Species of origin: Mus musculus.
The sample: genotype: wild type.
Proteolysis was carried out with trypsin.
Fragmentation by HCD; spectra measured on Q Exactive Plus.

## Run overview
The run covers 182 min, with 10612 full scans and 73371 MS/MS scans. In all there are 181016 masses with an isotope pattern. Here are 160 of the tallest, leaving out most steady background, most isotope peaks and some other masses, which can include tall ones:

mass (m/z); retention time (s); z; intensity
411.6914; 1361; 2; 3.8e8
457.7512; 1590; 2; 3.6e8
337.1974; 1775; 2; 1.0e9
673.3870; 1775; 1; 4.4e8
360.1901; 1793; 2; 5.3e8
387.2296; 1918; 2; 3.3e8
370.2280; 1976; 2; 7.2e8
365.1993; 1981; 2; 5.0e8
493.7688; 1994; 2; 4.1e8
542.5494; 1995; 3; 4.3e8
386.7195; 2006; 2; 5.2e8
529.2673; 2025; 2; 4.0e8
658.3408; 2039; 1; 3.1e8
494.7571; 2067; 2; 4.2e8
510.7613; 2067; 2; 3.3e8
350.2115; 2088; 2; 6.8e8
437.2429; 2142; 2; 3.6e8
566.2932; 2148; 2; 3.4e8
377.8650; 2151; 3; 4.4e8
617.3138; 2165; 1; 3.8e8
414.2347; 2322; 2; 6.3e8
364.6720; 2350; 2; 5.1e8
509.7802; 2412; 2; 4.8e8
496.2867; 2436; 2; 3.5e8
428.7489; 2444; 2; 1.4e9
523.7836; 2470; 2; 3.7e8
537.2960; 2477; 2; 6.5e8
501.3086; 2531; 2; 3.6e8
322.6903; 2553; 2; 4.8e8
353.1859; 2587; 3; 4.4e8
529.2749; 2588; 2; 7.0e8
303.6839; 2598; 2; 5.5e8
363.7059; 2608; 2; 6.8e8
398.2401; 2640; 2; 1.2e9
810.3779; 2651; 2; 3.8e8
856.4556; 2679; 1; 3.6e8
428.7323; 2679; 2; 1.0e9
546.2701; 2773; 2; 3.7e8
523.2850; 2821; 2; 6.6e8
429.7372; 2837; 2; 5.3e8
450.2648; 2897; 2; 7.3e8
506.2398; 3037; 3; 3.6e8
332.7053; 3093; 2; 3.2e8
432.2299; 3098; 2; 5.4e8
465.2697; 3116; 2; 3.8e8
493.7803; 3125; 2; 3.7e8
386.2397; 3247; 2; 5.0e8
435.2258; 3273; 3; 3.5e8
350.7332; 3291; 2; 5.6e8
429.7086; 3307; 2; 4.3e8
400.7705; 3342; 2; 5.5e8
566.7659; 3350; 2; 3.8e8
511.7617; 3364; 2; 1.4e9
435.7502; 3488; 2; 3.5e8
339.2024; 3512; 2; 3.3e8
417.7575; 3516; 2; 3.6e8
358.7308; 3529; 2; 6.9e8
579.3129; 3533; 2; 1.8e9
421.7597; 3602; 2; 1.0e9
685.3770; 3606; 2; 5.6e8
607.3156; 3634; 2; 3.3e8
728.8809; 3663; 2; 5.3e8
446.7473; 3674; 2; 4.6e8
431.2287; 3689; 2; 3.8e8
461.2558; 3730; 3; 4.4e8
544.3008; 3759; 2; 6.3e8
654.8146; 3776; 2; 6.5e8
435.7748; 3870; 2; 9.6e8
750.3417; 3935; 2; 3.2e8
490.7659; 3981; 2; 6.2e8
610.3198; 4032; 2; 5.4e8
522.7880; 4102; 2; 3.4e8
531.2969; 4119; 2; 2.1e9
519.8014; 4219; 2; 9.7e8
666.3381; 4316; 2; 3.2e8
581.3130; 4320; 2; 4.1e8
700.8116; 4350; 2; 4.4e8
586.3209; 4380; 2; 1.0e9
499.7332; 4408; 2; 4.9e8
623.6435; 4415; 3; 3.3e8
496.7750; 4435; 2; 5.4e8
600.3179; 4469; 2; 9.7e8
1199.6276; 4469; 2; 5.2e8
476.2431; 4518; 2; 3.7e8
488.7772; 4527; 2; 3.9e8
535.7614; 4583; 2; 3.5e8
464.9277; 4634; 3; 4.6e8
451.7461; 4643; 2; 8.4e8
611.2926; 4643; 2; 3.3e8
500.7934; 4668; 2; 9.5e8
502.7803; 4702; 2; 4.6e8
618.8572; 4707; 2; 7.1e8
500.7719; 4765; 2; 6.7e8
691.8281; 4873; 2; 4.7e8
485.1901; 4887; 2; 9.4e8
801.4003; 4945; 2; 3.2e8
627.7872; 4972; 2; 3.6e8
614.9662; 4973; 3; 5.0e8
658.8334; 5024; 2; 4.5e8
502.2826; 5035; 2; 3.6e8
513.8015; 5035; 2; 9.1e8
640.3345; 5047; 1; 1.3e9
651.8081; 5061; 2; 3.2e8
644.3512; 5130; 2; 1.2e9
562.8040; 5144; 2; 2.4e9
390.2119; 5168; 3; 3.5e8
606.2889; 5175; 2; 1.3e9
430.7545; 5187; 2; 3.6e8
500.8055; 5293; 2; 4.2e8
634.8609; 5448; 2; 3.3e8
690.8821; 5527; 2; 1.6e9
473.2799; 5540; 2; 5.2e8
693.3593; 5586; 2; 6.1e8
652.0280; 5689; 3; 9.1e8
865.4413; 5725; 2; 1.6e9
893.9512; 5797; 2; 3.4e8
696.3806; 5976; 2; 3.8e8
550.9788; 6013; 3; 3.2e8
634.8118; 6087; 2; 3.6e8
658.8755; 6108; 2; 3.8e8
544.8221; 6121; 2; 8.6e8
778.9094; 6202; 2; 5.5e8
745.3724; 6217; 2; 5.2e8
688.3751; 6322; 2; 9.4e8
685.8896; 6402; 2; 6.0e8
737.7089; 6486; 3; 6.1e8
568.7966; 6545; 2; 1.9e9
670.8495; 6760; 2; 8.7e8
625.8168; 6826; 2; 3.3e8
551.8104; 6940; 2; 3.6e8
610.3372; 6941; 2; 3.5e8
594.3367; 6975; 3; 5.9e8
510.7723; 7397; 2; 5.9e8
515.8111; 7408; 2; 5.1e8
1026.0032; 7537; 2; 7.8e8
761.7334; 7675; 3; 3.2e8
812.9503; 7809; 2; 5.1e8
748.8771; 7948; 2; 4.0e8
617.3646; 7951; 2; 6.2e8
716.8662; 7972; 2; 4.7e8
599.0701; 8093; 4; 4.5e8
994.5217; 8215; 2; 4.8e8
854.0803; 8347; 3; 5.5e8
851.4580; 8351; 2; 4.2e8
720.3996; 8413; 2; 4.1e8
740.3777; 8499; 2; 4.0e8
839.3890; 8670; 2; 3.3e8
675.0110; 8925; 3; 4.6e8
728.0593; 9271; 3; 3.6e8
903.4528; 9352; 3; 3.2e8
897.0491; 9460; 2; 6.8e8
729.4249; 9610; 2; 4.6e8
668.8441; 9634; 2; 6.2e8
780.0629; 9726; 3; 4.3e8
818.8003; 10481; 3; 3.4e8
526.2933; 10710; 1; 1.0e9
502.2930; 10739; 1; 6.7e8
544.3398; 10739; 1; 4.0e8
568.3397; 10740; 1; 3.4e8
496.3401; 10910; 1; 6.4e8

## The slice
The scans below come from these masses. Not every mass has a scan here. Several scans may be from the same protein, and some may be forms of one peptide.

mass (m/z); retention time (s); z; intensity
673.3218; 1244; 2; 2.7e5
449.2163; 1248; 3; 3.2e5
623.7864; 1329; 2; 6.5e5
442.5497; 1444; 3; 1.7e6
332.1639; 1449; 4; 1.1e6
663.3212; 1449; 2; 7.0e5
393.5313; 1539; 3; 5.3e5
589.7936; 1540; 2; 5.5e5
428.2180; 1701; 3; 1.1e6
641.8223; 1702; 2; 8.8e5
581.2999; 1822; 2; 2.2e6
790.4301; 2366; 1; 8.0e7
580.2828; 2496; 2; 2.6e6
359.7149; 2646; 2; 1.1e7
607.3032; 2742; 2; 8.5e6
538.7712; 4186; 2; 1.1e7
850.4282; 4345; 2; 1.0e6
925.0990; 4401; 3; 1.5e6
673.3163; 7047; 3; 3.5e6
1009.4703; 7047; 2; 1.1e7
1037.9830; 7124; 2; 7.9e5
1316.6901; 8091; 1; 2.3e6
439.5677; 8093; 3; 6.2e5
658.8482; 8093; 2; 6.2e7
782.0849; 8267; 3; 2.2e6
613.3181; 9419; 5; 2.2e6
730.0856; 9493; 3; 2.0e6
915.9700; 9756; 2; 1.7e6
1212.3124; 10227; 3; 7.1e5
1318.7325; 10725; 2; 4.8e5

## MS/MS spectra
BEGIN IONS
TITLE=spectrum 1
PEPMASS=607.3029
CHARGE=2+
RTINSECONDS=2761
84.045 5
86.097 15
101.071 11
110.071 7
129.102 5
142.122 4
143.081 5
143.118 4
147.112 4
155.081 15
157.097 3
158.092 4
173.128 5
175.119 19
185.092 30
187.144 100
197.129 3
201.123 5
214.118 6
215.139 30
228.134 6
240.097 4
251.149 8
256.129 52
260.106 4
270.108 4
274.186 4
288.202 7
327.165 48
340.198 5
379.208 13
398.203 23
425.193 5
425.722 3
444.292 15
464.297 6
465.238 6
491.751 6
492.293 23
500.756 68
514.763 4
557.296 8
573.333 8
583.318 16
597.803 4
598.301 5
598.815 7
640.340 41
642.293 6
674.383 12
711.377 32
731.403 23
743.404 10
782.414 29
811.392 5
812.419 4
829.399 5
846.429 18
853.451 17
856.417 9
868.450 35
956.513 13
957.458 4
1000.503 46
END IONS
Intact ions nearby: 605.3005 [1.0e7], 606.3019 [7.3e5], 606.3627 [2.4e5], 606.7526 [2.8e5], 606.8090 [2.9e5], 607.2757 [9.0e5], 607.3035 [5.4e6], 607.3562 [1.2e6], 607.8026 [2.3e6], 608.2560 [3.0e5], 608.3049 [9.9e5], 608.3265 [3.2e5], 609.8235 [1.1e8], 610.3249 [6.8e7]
Labelled peaks: no ion series assigned
Suggested sequence: unassigned

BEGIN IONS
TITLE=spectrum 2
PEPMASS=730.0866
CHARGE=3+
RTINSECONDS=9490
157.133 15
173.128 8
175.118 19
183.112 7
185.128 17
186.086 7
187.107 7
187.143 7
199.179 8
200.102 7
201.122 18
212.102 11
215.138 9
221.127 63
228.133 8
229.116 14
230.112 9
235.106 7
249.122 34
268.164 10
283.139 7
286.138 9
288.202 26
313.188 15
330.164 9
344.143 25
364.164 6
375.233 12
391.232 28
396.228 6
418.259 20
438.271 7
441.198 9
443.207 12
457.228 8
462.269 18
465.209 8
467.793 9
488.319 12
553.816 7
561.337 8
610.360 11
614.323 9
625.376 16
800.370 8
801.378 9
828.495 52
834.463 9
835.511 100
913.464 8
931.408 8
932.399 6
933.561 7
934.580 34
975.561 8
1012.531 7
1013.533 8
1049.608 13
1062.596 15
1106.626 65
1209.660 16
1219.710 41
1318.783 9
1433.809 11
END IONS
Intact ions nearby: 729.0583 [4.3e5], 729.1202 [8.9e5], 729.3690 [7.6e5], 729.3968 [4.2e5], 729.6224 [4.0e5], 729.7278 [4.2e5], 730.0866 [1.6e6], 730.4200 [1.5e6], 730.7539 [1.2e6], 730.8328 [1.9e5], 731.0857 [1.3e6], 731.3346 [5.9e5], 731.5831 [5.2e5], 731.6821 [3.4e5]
Labelled peaks: 175.12: y(1) | 288.20: y(2) | 375.23: y(3) | 488.32: y(4) | 625.38: y(5) | 835.51: y(7) | 418.26: y(7)^2 | 934.58: y(8) | 467.79: y(8)^2 | 1049.61: y(9) | 1106.63: y(10) | 553.82: y(10)^2 | 1219.71: y(11) | 610.36: y(11)^2 | 1318.78: y(12) | 1433.81: y(13) | 185.13: b(2) | 313.19: b(3) | 157.13: a(2) | 173.13: internal LS-CO | 183.11: internal LS-H2O | 187.14: internal TL-CO | 200.10: internal AQ | 201.12: internal LS | 212.10: internal QT-H2O | 215.14: internal TL | 229.12: internal LD | 230.11: internal QT | 286.14: internal LGD | 330.16: internal TLD | 344.14: internal DLD | 457.23: internal LDLD
Suggested sequence: LAQTLDLDVLGDVPLHLSIR
Match confidence: near certain, 99%
Further peaks fit a co-eluting peptide: TFFSFPAVVAPFK/2 at m/z 729.40, with 249.12: b(2) | 391.23: y(3) | 462.27: y(4) | 561.34: y(5) | 828.50: y(8) | 975.56: y(9) | 1062.60: y(10) | 1209.66: y(11)

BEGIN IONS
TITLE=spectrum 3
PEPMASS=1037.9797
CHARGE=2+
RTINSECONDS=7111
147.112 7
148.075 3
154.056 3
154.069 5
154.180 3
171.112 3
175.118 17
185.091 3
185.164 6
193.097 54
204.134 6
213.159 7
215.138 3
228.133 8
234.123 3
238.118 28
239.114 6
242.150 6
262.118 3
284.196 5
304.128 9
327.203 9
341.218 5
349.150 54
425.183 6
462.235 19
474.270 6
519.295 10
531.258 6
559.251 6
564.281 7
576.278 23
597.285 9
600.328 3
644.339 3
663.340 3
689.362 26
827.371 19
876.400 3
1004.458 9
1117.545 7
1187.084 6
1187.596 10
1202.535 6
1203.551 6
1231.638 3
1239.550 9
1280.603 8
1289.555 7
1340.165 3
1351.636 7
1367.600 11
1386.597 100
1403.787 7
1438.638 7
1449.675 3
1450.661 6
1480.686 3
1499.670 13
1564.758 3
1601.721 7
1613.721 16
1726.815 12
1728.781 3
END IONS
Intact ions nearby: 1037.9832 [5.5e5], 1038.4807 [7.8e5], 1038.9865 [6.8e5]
Labelled peaks: 175.12: y(1) | 597.29: y(4) | 827.37: y(6) | 1289.56: y(10) | 1386.60: y(11) | 1499.67: y(12) | 1613.72: y(13) | 1726.82: y(14) | 349.15: b(2) | 462.24: b(3) | 576.28: b(4) | 689.36: b(5) | 559.25: b(4)-NH3 | 193.10: a(1) | 185.09: internal PS | 228.13: internal LN | 242.15: internal QL | 341.22: internal LNL
Suggested sequence: (cam)-YQLNLPSYPDTEC(cam)VYR
Match confidence: likely, 70%

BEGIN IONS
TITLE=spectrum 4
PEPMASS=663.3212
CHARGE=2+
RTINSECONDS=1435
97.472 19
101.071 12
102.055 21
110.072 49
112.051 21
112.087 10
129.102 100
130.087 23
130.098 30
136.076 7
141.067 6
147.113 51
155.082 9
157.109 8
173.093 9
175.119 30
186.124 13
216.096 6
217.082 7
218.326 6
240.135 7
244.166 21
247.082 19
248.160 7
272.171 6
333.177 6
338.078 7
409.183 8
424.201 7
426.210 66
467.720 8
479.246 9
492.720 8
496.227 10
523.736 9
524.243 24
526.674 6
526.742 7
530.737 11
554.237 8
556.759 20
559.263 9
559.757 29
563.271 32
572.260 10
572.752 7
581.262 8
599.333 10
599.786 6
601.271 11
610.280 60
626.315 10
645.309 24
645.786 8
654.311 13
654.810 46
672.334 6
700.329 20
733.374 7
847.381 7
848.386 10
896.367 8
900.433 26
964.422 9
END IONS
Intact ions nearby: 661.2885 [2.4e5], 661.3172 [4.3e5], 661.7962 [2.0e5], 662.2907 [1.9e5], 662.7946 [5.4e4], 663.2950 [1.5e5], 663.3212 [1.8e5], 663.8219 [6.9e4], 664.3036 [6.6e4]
Labelled peaks: 147.11: y(1) | 248.16: y(2) | 479.25: y(5) | 626.32: y(6) | 900.43: y(8) | 556.76: y(10)^2 | 426.21: b(4) | 563.27: b(5) | 700.33: b(6) | 424.20: b(7)^2 | 467.72: b(8)^2 | 496.23: b(9)^2 | 129.10: y(1)-H2O | 130.09: y(1)-NH3 | 409.18: b(4)-NH3 | 530.74: b(10)-H2O^2 | 581.26: b(11)-H2O^2 | 672.33: a(6) | 654.31: parent-H2O^2 | 654.81: parent-NH3^2 | 110.07: immonium H | 112.09: immonium R-NH3
Suggested sequence: RGPDHHFSGSTK
Match confidence: near certain, 99%

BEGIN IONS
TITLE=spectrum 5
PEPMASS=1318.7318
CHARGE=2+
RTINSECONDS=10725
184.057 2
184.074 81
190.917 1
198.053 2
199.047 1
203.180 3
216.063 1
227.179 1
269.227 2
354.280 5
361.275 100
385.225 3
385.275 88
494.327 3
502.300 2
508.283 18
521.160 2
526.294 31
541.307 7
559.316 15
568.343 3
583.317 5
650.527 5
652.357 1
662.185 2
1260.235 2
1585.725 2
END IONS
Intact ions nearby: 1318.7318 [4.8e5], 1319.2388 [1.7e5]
Labelled peaks: no ion series assigned
Suggested sequence: no reliable match

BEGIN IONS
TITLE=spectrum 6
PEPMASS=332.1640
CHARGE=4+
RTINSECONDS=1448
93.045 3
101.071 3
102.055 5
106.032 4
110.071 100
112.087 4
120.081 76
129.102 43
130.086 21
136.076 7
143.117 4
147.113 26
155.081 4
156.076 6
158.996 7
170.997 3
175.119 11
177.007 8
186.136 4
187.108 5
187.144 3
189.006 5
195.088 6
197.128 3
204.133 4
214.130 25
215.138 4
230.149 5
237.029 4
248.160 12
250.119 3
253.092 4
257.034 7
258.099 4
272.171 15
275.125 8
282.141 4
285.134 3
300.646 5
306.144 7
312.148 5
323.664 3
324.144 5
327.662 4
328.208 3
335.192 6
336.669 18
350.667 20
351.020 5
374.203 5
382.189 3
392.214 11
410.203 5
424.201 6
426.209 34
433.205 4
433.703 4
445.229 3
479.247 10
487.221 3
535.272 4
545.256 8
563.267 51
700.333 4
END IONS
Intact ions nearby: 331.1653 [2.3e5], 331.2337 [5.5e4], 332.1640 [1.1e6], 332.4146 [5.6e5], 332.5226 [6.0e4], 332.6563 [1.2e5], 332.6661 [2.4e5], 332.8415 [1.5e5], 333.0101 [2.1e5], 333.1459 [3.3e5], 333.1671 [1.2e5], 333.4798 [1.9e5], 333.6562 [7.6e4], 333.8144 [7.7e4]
Same neutral mass as scan 4, in a different charge state and at about the same time. Recurring here: scan 4's b(4), b(5), b(6), b(7)^2, y(1), y(2) and y(5).
Labelled peaks: 147.11: y(1) | 248.16: y(2) | 335.19: y(3) | 392.21: y(4) | 479.25: y(5) | 382.19: y(7)^2 | 214.13: b(2) | 426.21: b(4) | 563.27: b(5) | 282.14: b(5)^2 | 700.33: b(6) | 350.67: b(6)^2 | 424.20: b(7)^2 | 312.15: b(8)^3 | 129.10: y(1)-H2O | 130.09: y(1)-NH3 | 230.15: y(2)-H2O | 374.20: y(4)-H2O | 545.26: b(5)-H2O | 487.22: b(9)-H2O^2 | 186.14: a(2) | 535.27: a(5) | 327.66: parent-H2O^4 | 155.08: internal GP | 253.09: internal DH | 275.13: internal HH | 285.13: internal HF | 110.07: immonium H | 112.09: immonium R-NH3 | 120.08: immonium F
Suggested sequence: RGPDHHFSGSTK
Match confidence: near certain, 99%

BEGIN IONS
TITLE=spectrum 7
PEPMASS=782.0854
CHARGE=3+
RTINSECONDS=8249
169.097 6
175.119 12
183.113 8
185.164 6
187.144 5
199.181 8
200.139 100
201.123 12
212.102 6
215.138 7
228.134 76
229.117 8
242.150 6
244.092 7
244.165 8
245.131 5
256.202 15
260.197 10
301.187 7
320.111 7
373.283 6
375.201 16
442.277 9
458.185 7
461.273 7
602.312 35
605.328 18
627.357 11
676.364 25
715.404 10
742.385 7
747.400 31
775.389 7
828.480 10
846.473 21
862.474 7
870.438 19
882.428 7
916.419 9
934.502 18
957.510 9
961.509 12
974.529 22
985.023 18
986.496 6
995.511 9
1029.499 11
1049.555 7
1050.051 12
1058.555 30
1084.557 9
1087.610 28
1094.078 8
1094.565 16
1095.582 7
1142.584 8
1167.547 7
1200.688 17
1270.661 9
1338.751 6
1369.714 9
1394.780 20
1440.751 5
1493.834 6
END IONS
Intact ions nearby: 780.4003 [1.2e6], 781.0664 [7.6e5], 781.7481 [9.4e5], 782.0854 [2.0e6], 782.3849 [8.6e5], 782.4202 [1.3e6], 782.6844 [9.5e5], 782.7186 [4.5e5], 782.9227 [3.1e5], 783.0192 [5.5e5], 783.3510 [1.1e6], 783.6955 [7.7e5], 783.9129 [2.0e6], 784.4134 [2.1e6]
Labelled peaks: 175.12: y(1) | 602.31: y(5) | 715.40: y(6) | 985.02: y(16)^2 | 1058.56: y(17)^2 | 228.13: b(2) | 375.20: b(3) | 1049.56: y(17)-H2O^2 | 1050.05: y(17)-NH3^2 | 200.14: a(2)
Suggested sequence: QVFLKDIWPTRDEIQAVER via the M+1 peak
Match confidence: toss-up, 45%

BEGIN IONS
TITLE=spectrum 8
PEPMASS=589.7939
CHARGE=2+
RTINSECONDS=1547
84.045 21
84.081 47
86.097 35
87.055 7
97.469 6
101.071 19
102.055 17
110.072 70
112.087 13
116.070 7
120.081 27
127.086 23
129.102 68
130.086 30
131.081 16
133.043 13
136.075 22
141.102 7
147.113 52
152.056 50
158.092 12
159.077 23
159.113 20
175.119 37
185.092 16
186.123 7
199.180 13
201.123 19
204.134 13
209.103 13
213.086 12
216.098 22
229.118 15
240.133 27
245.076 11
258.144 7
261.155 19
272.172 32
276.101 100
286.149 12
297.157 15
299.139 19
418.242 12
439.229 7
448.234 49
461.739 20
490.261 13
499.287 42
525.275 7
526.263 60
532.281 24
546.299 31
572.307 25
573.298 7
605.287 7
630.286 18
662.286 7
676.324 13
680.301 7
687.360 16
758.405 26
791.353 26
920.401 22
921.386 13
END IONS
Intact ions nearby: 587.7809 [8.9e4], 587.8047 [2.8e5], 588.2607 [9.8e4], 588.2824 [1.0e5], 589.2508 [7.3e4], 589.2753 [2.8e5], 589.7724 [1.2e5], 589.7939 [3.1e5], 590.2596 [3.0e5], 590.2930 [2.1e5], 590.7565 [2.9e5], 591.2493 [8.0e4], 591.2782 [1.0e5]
Labelled peaks: 147.11: y(1) | 499.29: y(5) | 687.36: y(7) | 758.41: y(8) | 448.23: y(9)^2 | 532.28: y(11)^2 | 213.09: b(2) | 680.30: b(7) | 129.10: y(1)-H2O | 130.09: y(1)-NH3 | 439.23: y(9)-H2O^2 | 662.29: b(7)-H2O | 185.09: a(2) | 84.08: immonium K-NH3 | 110.07: immonium H
Suggested sequence: DPAHASTPPGTK
Match confidence: near certain, 98%

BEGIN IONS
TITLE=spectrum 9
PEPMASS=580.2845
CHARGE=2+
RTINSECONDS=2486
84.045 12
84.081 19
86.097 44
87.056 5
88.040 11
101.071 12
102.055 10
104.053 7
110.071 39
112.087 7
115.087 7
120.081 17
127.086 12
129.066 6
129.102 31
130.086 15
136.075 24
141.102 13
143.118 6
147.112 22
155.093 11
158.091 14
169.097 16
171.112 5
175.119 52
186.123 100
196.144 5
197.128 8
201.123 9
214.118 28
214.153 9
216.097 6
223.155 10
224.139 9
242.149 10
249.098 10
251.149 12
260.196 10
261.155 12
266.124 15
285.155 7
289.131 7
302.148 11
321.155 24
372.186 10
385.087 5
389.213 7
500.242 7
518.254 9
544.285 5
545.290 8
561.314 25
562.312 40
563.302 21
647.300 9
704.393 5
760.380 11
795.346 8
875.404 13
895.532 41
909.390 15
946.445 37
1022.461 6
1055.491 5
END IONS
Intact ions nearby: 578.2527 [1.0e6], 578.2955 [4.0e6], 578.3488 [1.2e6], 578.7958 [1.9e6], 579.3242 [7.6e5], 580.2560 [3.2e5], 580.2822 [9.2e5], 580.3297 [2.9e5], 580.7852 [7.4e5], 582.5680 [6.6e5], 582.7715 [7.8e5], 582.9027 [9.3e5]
Labelled peaks: 147.11: y(1) | 261.16: y(2) | 389.21: y(3) | 518.25: y(4) | 647.30: y(5) | 760.38: y(6) | 875.40: y(7) | 946.45: y(8) | 214.12: b(2) | 285.16: b(3) | 129.10: y(1)-H2O | 130.09: y(1)-NH3 | 372.19: y(3)-NH3 | 500.24: y(4)-H2O | 87.06: a(1) | 186.12: a(2) | 84.05: immonium E-H2O | 84.08: immonium K-NH3 | 86.10: immonium L/I | 88.04: immonium D | 101.07: immonium Q | 102.06: immonium E
Suggested sequence: NVADLEEQNK
Match confidence: near certain, 99%

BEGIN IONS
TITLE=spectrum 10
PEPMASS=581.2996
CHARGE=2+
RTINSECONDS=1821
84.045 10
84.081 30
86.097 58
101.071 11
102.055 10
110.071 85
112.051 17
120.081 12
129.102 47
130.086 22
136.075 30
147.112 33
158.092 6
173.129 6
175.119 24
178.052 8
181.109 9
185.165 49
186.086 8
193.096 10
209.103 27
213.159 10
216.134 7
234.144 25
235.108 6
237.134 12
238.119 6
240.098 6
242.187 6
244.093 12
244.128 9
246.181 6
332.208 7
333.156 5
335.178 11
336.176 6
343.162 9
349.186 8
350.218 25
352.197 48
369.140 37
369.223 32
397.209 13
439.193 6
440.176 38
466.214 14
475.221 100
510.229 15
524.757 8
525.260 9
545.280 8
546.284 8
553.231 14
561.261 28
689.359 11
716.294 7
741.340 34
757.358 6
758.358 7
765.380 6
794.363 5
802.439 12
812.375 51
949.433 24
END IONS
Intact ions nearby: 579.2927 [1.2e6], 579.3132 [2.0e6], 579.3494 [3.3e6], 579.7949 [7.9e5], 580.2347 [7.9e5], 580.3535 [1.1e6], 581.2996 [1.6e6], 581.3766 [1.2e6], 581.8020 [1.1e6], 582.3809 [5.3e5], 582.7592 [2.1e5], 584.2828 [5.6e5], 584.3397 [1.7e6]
Labelled peaks: 147.11: y(1) | 234.14: y(2) | 397.21: y(3) | 525.26: y(4) | 741.34: y(6) | 812.38: y(7) | 949.43: y(8) | 475.22: y(8)^2 | 524.76: y(9)^2 | 213.16: b(2) | 350.22: b(3) | 765.38: b(7) | 129.10: y(1)-H2O | 130.09: y(1)-NH3 | 216.13: y(2)-H2O | 794.36: y(7)-H2O | 466.21: y(8)-H2O^2 | 332.21: b(3)-H2O | 185.17: a(2) | 181.11: internal HA-CO | 209.10: internal HA | 237.13: internal VH | 84.05: immonium E-H2O | 84.08: immonium K-NH3 | 86.10: immonium L/I | 101.07: immonium Q | 102.06: immonium E | 110.07: immonium H | 136.08: immonium Y
Suggested sequence: LVHASEQYSK
Match confidence: near certain, 99%

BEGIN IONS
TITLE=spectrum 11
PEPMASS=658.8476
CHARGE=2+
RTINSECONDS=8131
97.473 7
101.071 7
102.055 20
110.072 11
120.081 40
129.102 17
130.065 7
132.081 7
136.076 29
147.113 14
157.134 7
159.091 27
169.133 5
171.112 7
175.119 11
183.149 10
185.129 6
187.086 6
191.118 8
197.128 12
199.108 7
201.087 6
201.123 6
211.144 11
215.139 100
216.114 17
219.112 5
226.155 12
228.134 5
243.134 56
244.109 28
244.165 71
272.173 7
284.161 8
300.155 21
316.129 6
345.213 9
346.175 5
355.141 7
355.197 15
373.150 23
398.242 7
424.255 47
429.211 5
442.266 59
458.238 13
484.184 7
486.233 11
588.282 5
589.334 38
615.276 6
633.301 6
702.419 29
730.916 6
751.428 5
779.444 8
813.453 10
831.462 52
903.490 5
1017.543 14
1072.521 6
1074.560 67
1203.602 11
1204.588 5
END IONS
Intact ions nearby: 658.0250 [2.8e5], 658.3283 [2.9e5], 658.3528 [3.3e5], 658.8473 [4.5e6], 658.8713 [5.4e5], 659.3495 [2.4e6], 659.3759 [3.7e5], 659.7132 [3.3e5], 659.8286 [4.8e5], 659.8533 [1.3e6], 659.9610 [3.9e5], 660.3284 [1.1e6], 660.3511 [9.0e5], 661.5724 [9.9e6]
Labelled peaks: 147.11: y(1) | 244.17: y(2) | 345.21: y(3) | 442.27: y(4) | 589.33: y(5) | 702.42: y(6) | 831.46: y(7) | 1017.54: y(8) | 1074.56: y(9) | 1203.60: y(10) | 243.13: b(2) | 300.16: b(3) | 486.23: b(4) | 615.28: b(5) | 129.10: y(1)-H2O | 226.16: y(2)-H2O | 424.26: y(4)-H2O | 813.45: y(7)-H2O | 215.14: a(2) | 458.24: a(4) | 171.11: internal PT-CO | 199.11: internal PT | 216.11: internal GW-CO | 244.11: internal GW | 316.13: internal WE | 346.18: internal FPT | 355.14: internal EGW-H2O | 373.15: internal EGW | 429.21: internal WEL | 102.06: immonium E | 120.08: immonium F | 159.09: immonium W
Suggested sequence: LEGWELFPTPK
Match confidence: near certain, 99%

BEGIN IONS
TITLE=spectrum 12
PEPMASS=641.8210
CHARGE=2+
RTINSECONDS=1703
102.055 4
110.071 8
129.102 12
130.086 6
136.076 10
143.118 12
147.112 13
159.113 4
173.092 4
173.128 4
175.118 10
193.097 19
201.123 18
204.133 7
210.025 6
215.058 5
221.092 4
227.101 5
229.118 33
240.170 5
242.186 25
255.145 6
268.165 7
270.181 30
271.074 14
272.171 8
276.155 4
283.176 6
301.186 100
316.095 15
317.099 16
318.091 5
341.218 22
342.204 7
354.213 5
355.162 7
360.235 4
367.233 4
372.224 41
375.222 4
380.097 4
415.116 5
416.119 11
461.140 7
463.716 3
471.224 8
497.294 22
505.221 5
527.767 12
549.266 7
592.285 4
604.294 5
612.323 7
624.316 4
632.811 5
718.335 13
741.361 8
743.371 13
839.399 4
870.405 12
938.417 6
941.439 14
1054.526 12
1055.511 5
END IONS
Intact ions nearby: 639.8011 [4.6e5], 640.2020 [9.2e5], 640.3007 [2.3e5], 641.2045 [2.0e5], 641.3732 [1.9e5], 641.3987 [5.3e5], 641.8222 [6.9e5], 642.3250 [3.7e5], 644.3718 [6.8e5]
Labelled peaks: 147.11: y(1) | 360.24: y(3) | 497.29: y(4) | 612.32: y(5) | 741.36: y(6) | 870.41: y(7) | 941.44: y(8) | 471.22: y(8)^2 | 1054.53: y(9) | 527.77: y(9)^2 | 592.29: y(10)^2 | 229.12: b(2) | 342.20: b(3) | 129.10: y(1)-H2O | 130.09: y(1)-NH3 | 201.12: a(2) | 632.81: parent-H2O^2 | 102.06: immonium E | 110.07: immonium H
Suggested sequence: VELAEEDHGRK
Match confidence: near certain, 99%

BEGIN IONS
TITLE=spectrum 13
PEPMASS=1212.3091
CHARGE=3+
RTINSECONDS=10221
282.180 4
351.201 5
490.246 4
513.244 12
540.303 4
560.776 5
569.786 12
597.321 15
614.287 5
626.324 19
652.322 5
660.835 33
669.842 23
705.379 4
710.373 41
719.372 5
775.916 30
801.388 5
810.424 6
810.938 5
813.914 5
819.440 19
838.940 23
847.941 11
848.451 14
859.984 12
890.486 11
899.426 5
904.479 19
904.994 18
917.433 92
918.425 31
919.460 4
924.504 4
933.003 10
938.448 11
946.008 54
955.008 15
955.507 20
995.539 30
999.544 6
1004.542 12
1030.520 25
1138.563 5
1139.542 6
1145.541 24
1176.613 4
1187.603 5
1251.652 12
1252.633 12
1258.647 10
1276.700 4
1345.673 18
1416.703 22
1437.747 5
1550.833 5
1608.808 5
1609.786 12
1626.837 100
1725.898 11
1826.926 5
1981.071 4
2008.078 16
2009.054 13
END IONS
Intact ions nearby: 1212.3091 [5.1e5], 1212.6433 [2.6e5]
Labelled peaks: 490.25: y(4) | 917.43: y(8) | 1030.52: y(9) | 1145.54: y(10) | 1258.65: y(11) | 1345.67: y(12) | 1416.70: y(13) | 1626.84: y(15) | 813.91: y(15)^2 | 1725.90: y(16) | 1826.93: y(17) | 801.39: b(7) | 938.45: b(8) | 513.24: b(9)^2 | 1138.56: b(10) | 569.79: b(10)^2 | 1251.65: b(11) | 626.32: b(11)^2 | 669.84: b(12)^2 | 1437.75: b(13) | 719.37: b(13)^2 | 1550.83: b(14) | 775.92: b(14)^2 | 819.44: b(15)^2 | 847.94: b(16)^2 | 904.48: b(17)^2 | 955.01: b(18)^2 | 2008.08: b(19) | 1004.54: b(19)^2 | 899.43: y(8)-H2O | 1608.81: y(15)-H2O | 1609.79: y(15)-NH3 | 560.78: b(10)-H2O^2 | 660.84: b(12)-H2O^2 | 710.37: b(13)-H2O^2 | 810.42: b(15)-H2O^2 | 838.94: b(16)-H2O^2 | 946.01: b(18)-H2O^2 | 995.54: b(19)-H2O^2 | 282.18: internal PIA | 597.32: internal PIASID | 955.51: b(18)^2 iso1
Suggested sequence: GDVREPFHSILSVLSGLTVPIASIDIPSGWDVEK via the M+1 peak
Match confidence: near certain, 99%

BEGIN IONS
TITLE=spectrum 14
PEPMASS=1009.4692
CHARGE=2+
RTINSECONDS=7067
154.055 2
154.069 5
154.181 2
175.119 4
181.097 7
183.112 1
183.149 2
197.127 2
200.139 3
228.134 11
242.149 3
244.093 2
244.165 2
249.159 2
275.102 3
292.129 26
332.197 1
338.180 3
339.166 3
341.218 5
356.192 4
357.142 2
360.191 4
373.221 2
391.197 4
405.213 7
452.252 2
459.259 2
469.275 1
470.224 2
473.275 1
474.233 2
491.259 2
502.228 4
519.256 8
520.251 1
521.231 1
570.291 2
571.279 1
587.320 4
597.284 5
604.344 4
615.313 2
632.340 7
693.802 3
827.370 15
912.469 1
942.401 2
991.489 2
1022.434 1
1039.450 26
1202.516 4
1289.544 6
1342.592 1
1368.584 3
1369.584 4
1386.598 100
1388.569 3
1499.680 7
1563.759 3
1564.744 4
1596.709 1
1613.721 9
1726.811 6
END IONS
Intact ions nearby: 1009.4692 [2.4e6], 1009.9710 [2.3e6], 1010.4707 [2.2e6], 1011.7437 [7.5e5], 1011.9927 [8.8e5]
Labelled peaks: 175.12: y(1) | 338.18: y(2) | 597.28: y(4) | 827.37: y(6) | 942.40: y(7) | 1039.45: y(8) | 1202.52: y(9) | 1289.54: y(10) | 1386.60: y(11) | 693.80: y(11)^2 | 1499.68: y(12) | 1613.72: y(13) | 1726.81: y(14) | 292.13: b(2) | 405.21: b(3) | 519.26: b(4) | 632.34: b(5) | 1368.58: y(11)-H2O | 1369.58: y(11)-NH3 | 1596.71: y(13)-NH3 | 275.10: b(2)-NH3 | 502.23: b(4)-NH3 | 615.31: b(5)-NH3 | 491.26: a(4) | 604.34: a(5) | 200.14: internal LN-CO | 228.13: internal LN | 242.15: internal QL | 341.22: internal LNL | 356.19: internal QLN | 469.28: internal QLNL
Suggested sequence: YQLNLPSYPDTEC(cam)VYR
Match confidence: near certain, 99%

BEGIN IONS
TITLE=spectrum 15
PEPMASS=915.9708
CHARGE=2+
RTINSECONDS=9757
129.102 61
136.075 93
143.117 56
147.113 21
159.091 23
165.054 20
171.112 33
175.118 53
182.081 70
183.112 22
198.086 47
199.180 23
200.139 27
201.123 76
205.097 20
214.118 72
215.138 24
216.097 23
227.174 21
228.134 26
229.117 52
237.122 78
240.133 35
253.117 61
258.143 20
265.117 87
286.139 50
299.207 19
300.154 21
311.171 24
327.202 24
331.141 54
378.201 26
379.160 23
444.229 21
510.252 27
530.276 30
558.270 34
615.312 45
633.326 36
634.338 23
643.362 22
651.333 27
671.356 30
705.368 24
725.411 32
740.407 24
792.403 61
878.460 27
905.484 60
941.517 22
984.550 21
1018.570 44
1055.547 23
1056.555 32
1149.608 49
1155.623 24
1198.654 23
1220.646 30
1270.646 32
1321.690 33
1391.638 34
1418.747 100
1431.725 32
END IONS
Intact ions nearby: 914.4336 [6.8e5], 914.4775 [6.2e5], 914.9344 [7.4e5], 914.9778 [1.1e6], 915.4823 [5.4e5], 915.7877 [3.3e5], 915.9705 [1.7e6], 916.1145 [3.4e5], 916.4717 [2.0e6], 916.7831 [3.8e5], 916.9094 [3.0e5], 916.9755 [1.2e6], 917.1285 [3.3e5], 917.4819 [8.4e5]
Labelled peaks: 182.08: y(1) | 253.12: y(2) | 510.25: y(5) | 265.12: b(2) | 378.20: b(3) | 651.33: b(6) | 878.46: b(9) | 379.16: y(4)-H2O | 633.33: b(6)-H2O | 237.12: a(2) | 198.09: internal GSA-H2O | 216.10: internal GSA | 228.13: internal LGG | 240.13: internal IGS-H2O | 258.14: internal IGS | 331.14: internal GIC(cam) | 444.23: internal IC(cam)GI | 136.08: immonium Y
Suggested sequence: TYITTALGGIC(cam)GIIGSAY
Match confidence: very likely, 90%

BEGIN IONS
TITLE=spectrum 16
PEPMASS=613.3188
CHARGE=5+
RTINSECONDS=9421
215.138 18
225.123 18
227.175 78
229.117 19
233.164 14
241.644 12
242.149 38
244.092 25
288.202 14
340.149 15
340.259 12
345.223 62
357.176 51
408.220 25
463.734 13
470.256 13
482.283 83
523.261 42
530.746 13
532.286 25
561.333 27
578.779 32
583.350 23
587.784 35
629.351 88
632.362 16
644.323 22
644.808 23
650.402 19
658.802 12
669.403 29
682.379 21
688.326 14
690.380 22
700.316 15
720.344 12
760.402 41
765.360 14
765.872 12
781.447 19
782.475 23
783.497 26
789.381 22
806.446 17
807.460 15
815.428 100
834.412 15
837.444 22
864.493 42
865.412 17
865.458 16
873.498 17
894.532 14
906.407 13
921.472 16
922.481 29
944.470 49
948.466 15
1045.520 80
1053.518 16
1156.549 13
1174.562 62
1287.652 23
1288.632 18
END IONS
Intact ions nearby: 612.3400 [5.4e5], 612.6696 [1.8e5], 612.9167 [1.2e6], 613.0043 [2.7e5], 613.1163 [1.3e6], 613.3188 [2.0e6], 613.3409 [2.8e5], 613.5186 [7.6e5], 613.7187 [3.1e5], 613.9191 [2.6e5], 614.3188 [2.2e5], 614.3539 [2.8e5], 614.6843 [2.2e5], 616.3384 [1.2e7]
Labelled peaks: 288.20: y(2) | 345.22: y(3) | 482.28: y(4) | 241.64: y(4)^2 | 629.35: y(5) | 815.43: y(6) | 408.22: y(6)^2 | 944.47: y(7) | 1045.52: y(8) | 523.26: y(8)^2 | 1174.56: y(9) | 587.78: y(9)^2 | 1287.65: y(10) | 644.32: y(10)^2 | 948.47: y(16)^2 | 227.18: b(2) | 340.26: b(3) | 463.73: y(7)-H2O^2 | 1156.55: y(9)-H2O | 578.78: y(9)-H2O^2 | 215.14: internal TL | 229.12: internal DL | 242.15: internal LQ | 244.09: internal QD | 357.18: internal LQD | 470.26: internal LLQD
Suggested sequence: ILLQDLSSSAHHLAN(deam)ATLETEWFHGLR via the M+2 peak
Match confidence: likely, 75%
Runners-up: ILLQDLSSSAHHLANATLETEWFHGLR via the M+3 peak, long shot, 15%

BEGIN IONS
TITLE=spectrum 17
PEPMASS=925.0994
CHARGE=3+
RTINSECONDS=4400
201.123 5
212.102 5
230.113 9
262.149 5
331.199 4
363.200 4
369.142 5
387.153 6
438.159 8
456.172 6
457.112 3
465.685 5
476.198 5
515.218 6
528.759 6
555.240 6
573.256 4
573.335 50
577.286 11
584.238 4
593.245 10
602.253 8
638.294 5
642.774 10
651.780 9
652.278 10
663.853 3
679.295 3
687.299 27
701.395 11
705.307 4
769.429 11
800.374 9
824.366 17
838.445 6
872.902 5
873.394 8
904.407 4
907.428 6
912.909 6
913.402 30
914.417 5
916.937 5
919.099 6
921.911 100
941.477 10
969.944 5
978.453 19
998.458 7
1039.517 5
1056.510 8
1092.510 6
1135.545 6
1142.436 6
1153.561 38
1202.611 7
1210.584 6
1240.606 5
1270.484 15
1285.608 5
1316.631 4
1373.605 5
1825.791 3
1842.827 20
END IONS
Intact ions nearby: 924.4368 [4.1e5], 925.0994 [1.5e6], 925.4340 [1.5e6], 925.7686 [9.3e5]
Labelled peaks: 262.15: y(2) | 363.20: y(3) | 573.34: y(5) | 701.40: y(6) | 838.45: y(7) | 1039.52: y(9) | 1153.56: y(10) | 577.29: y(10)^2 | 1240.61: y(11) | 873.39: y(16)^2 | 1842.83: y(17) | 921.91: y(17)^2 | 978.45: y(18)^2 | 1092.51: y(20)^2 | 230.11: b(2) | 705.31: b(7) | 1135.55: y(10)-H2O | 1825.79: y(17)-NH3 | 912.91: y(17)-H2O^2 | 913.40: y(17)-NH3^2 | 969.94: y(18)-NH3^2 | 212.10: b(2)-H2O | 387.15: b(4)-NH3 | 573.26: b(6)-NH3 | 687.30: b(7)-H2O | 800.37: b(8)-H2O | 919.10: parent-H2O^3
Suggested sequence: QTSSSVDIIPGSC(cam)NSSNNSHQPLTSR
Match confidence: near certain, 99%

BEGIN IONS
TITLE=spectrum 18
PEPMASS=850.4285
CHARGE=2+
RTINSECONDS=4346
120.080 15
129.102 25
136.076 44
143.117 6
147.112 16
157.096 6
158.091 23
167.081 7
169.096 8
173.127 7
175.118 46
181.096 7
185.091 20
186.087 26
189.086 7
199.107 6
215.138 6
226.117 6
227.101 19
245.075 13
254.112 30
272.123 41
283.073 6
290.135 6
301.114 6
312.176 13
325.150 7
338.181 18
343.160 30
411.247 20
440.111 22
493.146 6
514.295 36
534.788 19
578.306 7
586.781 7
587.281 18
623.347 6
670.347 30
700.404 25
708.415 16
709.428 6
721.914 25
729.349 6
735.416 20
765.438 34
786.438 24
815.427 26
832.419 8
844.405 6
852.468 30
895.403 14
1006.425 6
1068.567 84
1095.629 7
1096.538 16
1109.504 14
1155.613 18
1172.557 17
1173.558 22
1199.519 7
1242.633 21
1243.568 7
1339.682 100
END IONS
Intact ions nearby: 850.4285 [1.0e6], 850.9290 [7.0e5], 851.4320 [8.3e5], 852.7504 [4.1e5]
Labelled peaks: 175.12: y(1) | 514.30: y(4) | 700.40: y(6) | 815.43: y(7) | 1068.57: y(10) | 534.79: y(10)^2 | 1155.61: y(11) | 578.31: y(11)^2 | 1242.63: y(12) | 1339.68: y(13) | 670.35: y(13)^2 | 189.09: b(2) | 290.14: b(3) | 729.35: b(8) | 158.09: y(1)-NH3 | 272.12: b(3)-H2O | 343.16: b(4)-H2O | 129.10: internal GV-CO | 157.10: internal GV | 167.08: internal PS-H2O | 169.10: internal AP | 185.09: internal PS
Suggested sequence: TSTAPSSPGVDSVPLQ(deam)R
Match confidence: very likely, 95%

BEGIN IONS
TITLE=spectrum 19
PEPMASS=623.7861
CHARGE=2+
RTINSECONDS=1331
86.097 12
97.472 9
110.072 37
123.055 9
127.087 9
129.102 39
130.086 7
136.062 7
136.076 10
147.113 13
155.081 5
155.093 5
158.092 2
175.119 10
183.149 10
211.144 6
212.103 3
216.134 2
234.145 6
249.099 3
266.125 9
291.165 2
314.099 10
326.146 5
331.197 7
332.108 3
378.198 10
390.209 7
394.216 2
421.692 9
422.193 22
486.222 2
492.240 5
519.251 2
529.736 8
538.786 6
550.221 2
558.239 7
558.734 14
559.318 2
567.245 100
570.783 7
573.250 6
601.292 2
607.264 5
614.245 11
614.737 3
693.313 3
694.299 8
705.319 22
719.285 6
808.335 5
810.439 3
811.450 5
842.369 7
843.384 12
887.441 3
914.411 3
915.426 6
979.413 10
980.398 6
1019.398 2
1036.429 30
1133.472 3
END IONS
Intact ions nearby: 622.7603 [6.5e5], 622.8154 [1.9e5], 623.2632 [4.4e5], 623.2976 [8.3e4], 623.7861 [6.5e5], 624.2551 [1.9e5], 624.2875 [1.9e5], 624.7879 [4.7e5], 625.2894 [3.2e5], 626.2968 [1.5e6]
Labelled peaks: 147.11: y(1) | 234.15: y(2) | 291.17: y(3) | 378.20: y(4) | 492.24: y(5) | 607.26: y(6) | 694.30: y(7) | 808.34: y(8) | 979.41: y(10) | 1036.43: y(11) | 1133.47: y(12) | 567.25: y(12)^2 | 211.14: b(2) | 129.10: y(1)-H2O | 130.09: y(1)-NH3 | 216.13: y(2)-H2O | 1019.40: y(11)-NH3 | 558.24: y(12)-H2O^2 | 558.73: y(12)-NH3^2 | 183.15: a(2) | 127.09: internal PG-CO | 155.08: internal PG | 212.10: internal PGG | 326.15: internal PGGN | 86.10: immonium L/I
Suggested sequence: LPGGNNSN(deam)NSGSK
Match confidence: very likely, 90%

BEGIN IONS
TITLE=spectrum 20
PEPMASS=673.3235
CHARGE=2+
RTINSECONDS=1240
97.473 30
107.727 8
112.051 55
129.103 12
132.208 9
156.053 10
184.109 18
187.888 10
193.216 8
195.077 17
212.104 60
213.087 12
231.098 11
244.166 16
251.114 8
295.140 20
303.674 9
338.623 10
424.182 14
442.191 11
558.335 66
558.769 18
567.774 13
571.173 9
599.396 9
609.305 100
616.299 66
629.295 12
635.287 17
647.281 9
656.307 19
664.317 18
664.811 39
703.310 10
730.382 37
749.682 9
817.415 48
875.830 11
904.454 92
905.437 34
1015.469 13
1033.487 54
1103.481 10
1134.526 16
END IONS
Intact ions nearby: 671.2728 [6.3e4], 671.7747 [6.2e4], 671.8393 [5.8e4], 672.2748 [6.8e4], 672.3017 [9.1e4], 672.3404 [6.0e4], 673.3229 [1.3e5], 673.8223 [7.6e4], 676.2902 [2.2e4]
Labelled peaks: 244.17: y(2) | 558.34: y(5) | 730.38: y(7) | 817.42: y(8) | 904.45: y(9) | 1033.49: y(10) | 1134.53: y(11) | 567.77: y(11)^2 | 616.30: y(12)^2 | 212.10: b(2) | 442.19: b(4) | 129.10: y(1)-H2O | 1015.47: y(10)-H2O | 558.77: y(11)-H2O^2 | 195.08: b(2)-NH3 | 295.14: b(3)-H2O | 424.18: b(4)-H2O | 184.11: a(2) | 664.32: parent-H2O^2 | 664.81: parent-NH3^2 | 213.09: internal TE-H2O | 231.10: internal TE
Suggested sequence: NPTESSGN(deam)TGRPK
Match confidence: near certain, 98%

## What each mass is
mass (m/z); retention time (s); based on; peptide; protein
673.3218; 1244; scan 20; NPTESSGN(deam)TGRPK; Gpr158
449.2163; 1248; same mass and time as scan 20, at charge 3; NPTESSGN(deam)TGRPK; Gpr158
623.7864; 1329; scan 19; LPGGNNSN(deam)NSGSK; Ctnnd2
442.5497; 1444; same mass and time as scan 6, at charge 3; RGPDHHFSGSTK; Gpr158
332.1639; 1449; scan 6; RGPDHHFSGSTK; Gpr158
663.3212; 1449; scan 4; RGPDHHFSGSTK; Gpr158
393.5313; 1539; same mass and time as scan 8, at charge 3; DPAHASTPPGTK; Wnk2 (or a close relative)
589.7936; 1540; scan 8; DPAHASTPPGTK; Wnk2 (or a close relative)
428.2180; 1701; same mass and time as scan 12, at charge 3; VELAEEDHGRK; Wnk2 (or a close relative)
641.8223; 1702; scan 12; VELAEEDHGRK; Wnk2 (or a close relative)
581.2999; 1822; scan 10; LVHASEQYSK; Ctnnd2
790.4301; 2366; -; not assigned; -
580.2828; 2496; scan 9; NVADLEEQNK; Mtcl3
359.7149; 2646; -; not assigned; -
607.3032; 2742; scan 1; not assigned; -
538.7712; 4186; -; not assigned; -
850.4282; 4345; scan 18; TSTAPSSPGVDSVPLQ(deam)R; Ctnnd2
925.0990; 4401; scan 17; QTSSSVDIIPGSC(cam)NSSNNSHQPLTSR; Gpr158
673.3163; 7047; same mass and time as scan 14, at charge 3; YQLNLPSYPDTEC(cam)VYR; Naxe
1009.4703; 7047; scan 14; YQLNLPSYPDTEC(cam)VYR; Naxe
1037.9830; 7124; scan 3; (cam)-YQLNLPSYPDTEC(cam)VYR (uncertain); Naxe, if the peptide is right
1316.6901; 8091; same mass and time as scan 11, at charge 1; LEGWELFPTPK; Ndufa11
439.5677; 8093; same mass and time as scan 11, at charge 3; LEGWELFPTPK; Ndufa11
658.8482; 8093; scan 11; LEGWELFPTPK; Ndufa11
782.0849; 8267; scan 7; QVFLKDIWPTRDEIQAVER via the M+1 peak (only a guess); Aco1, if the peptide is right
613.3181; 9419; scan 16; ILLQDLSSSAHHLAN(deam)ATLETEWFHGLR via the M+2 peak (uncertain); Gpr158
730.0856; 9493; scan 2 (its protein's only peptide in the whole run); LAQTLDLDVLGDVPLHLSIR; Nubpl (rests on one peptide)
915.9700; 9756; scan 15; TYITTALGGIC(cam)GIIGSAY; Ndufa11
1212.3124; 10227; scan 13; GDVREPFHSILSVLSGLTVPIASIDIPSGWDVEK via the M+1 peak; Naxe
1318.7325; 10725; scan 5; not assigned; -

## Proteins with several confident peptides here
- Scans 4, 6, 16, 17 and 20: 4 peptides of Metabotropic glycine receptor (Gpr158, Q8C419). These scans cover residues 201-227, 372-383, 791-803 and 1137-1162 of its 1200 residues.
- Scans 8 and 12: 2 peptides of Isoform 3 of Serine/threonine-protein kinase WNK2 (Wnk2, Q3UH66-3). These scans cover residues 461-471 and 1933-1944 of its 2149 residues. Each could also come from a close relative.
- Scans 10, 18 and 19: 3 peptides of Catenin delta-2 (Ctnnd2, O35927). These scans cover residues 362-371, 452-468 and 963-975 of its 1247 residues.
- Scans 11 and 15: 2 peptides of NADH dehydrogenase [ubiquinone] 1 alpha subcomplex subunit 11 (Ndufa11, Q9D8B4). These scans cover residues 22-39 and 130-140 of its 141 residues.
- Scans 13 and 14: 2 peptides of NAD(P)H-hydrate epimerase (Naxe, Q8K4Z3). These scans cover residues 188-221 and 265-280 of its 282 residues. Scan 3 may belong here too.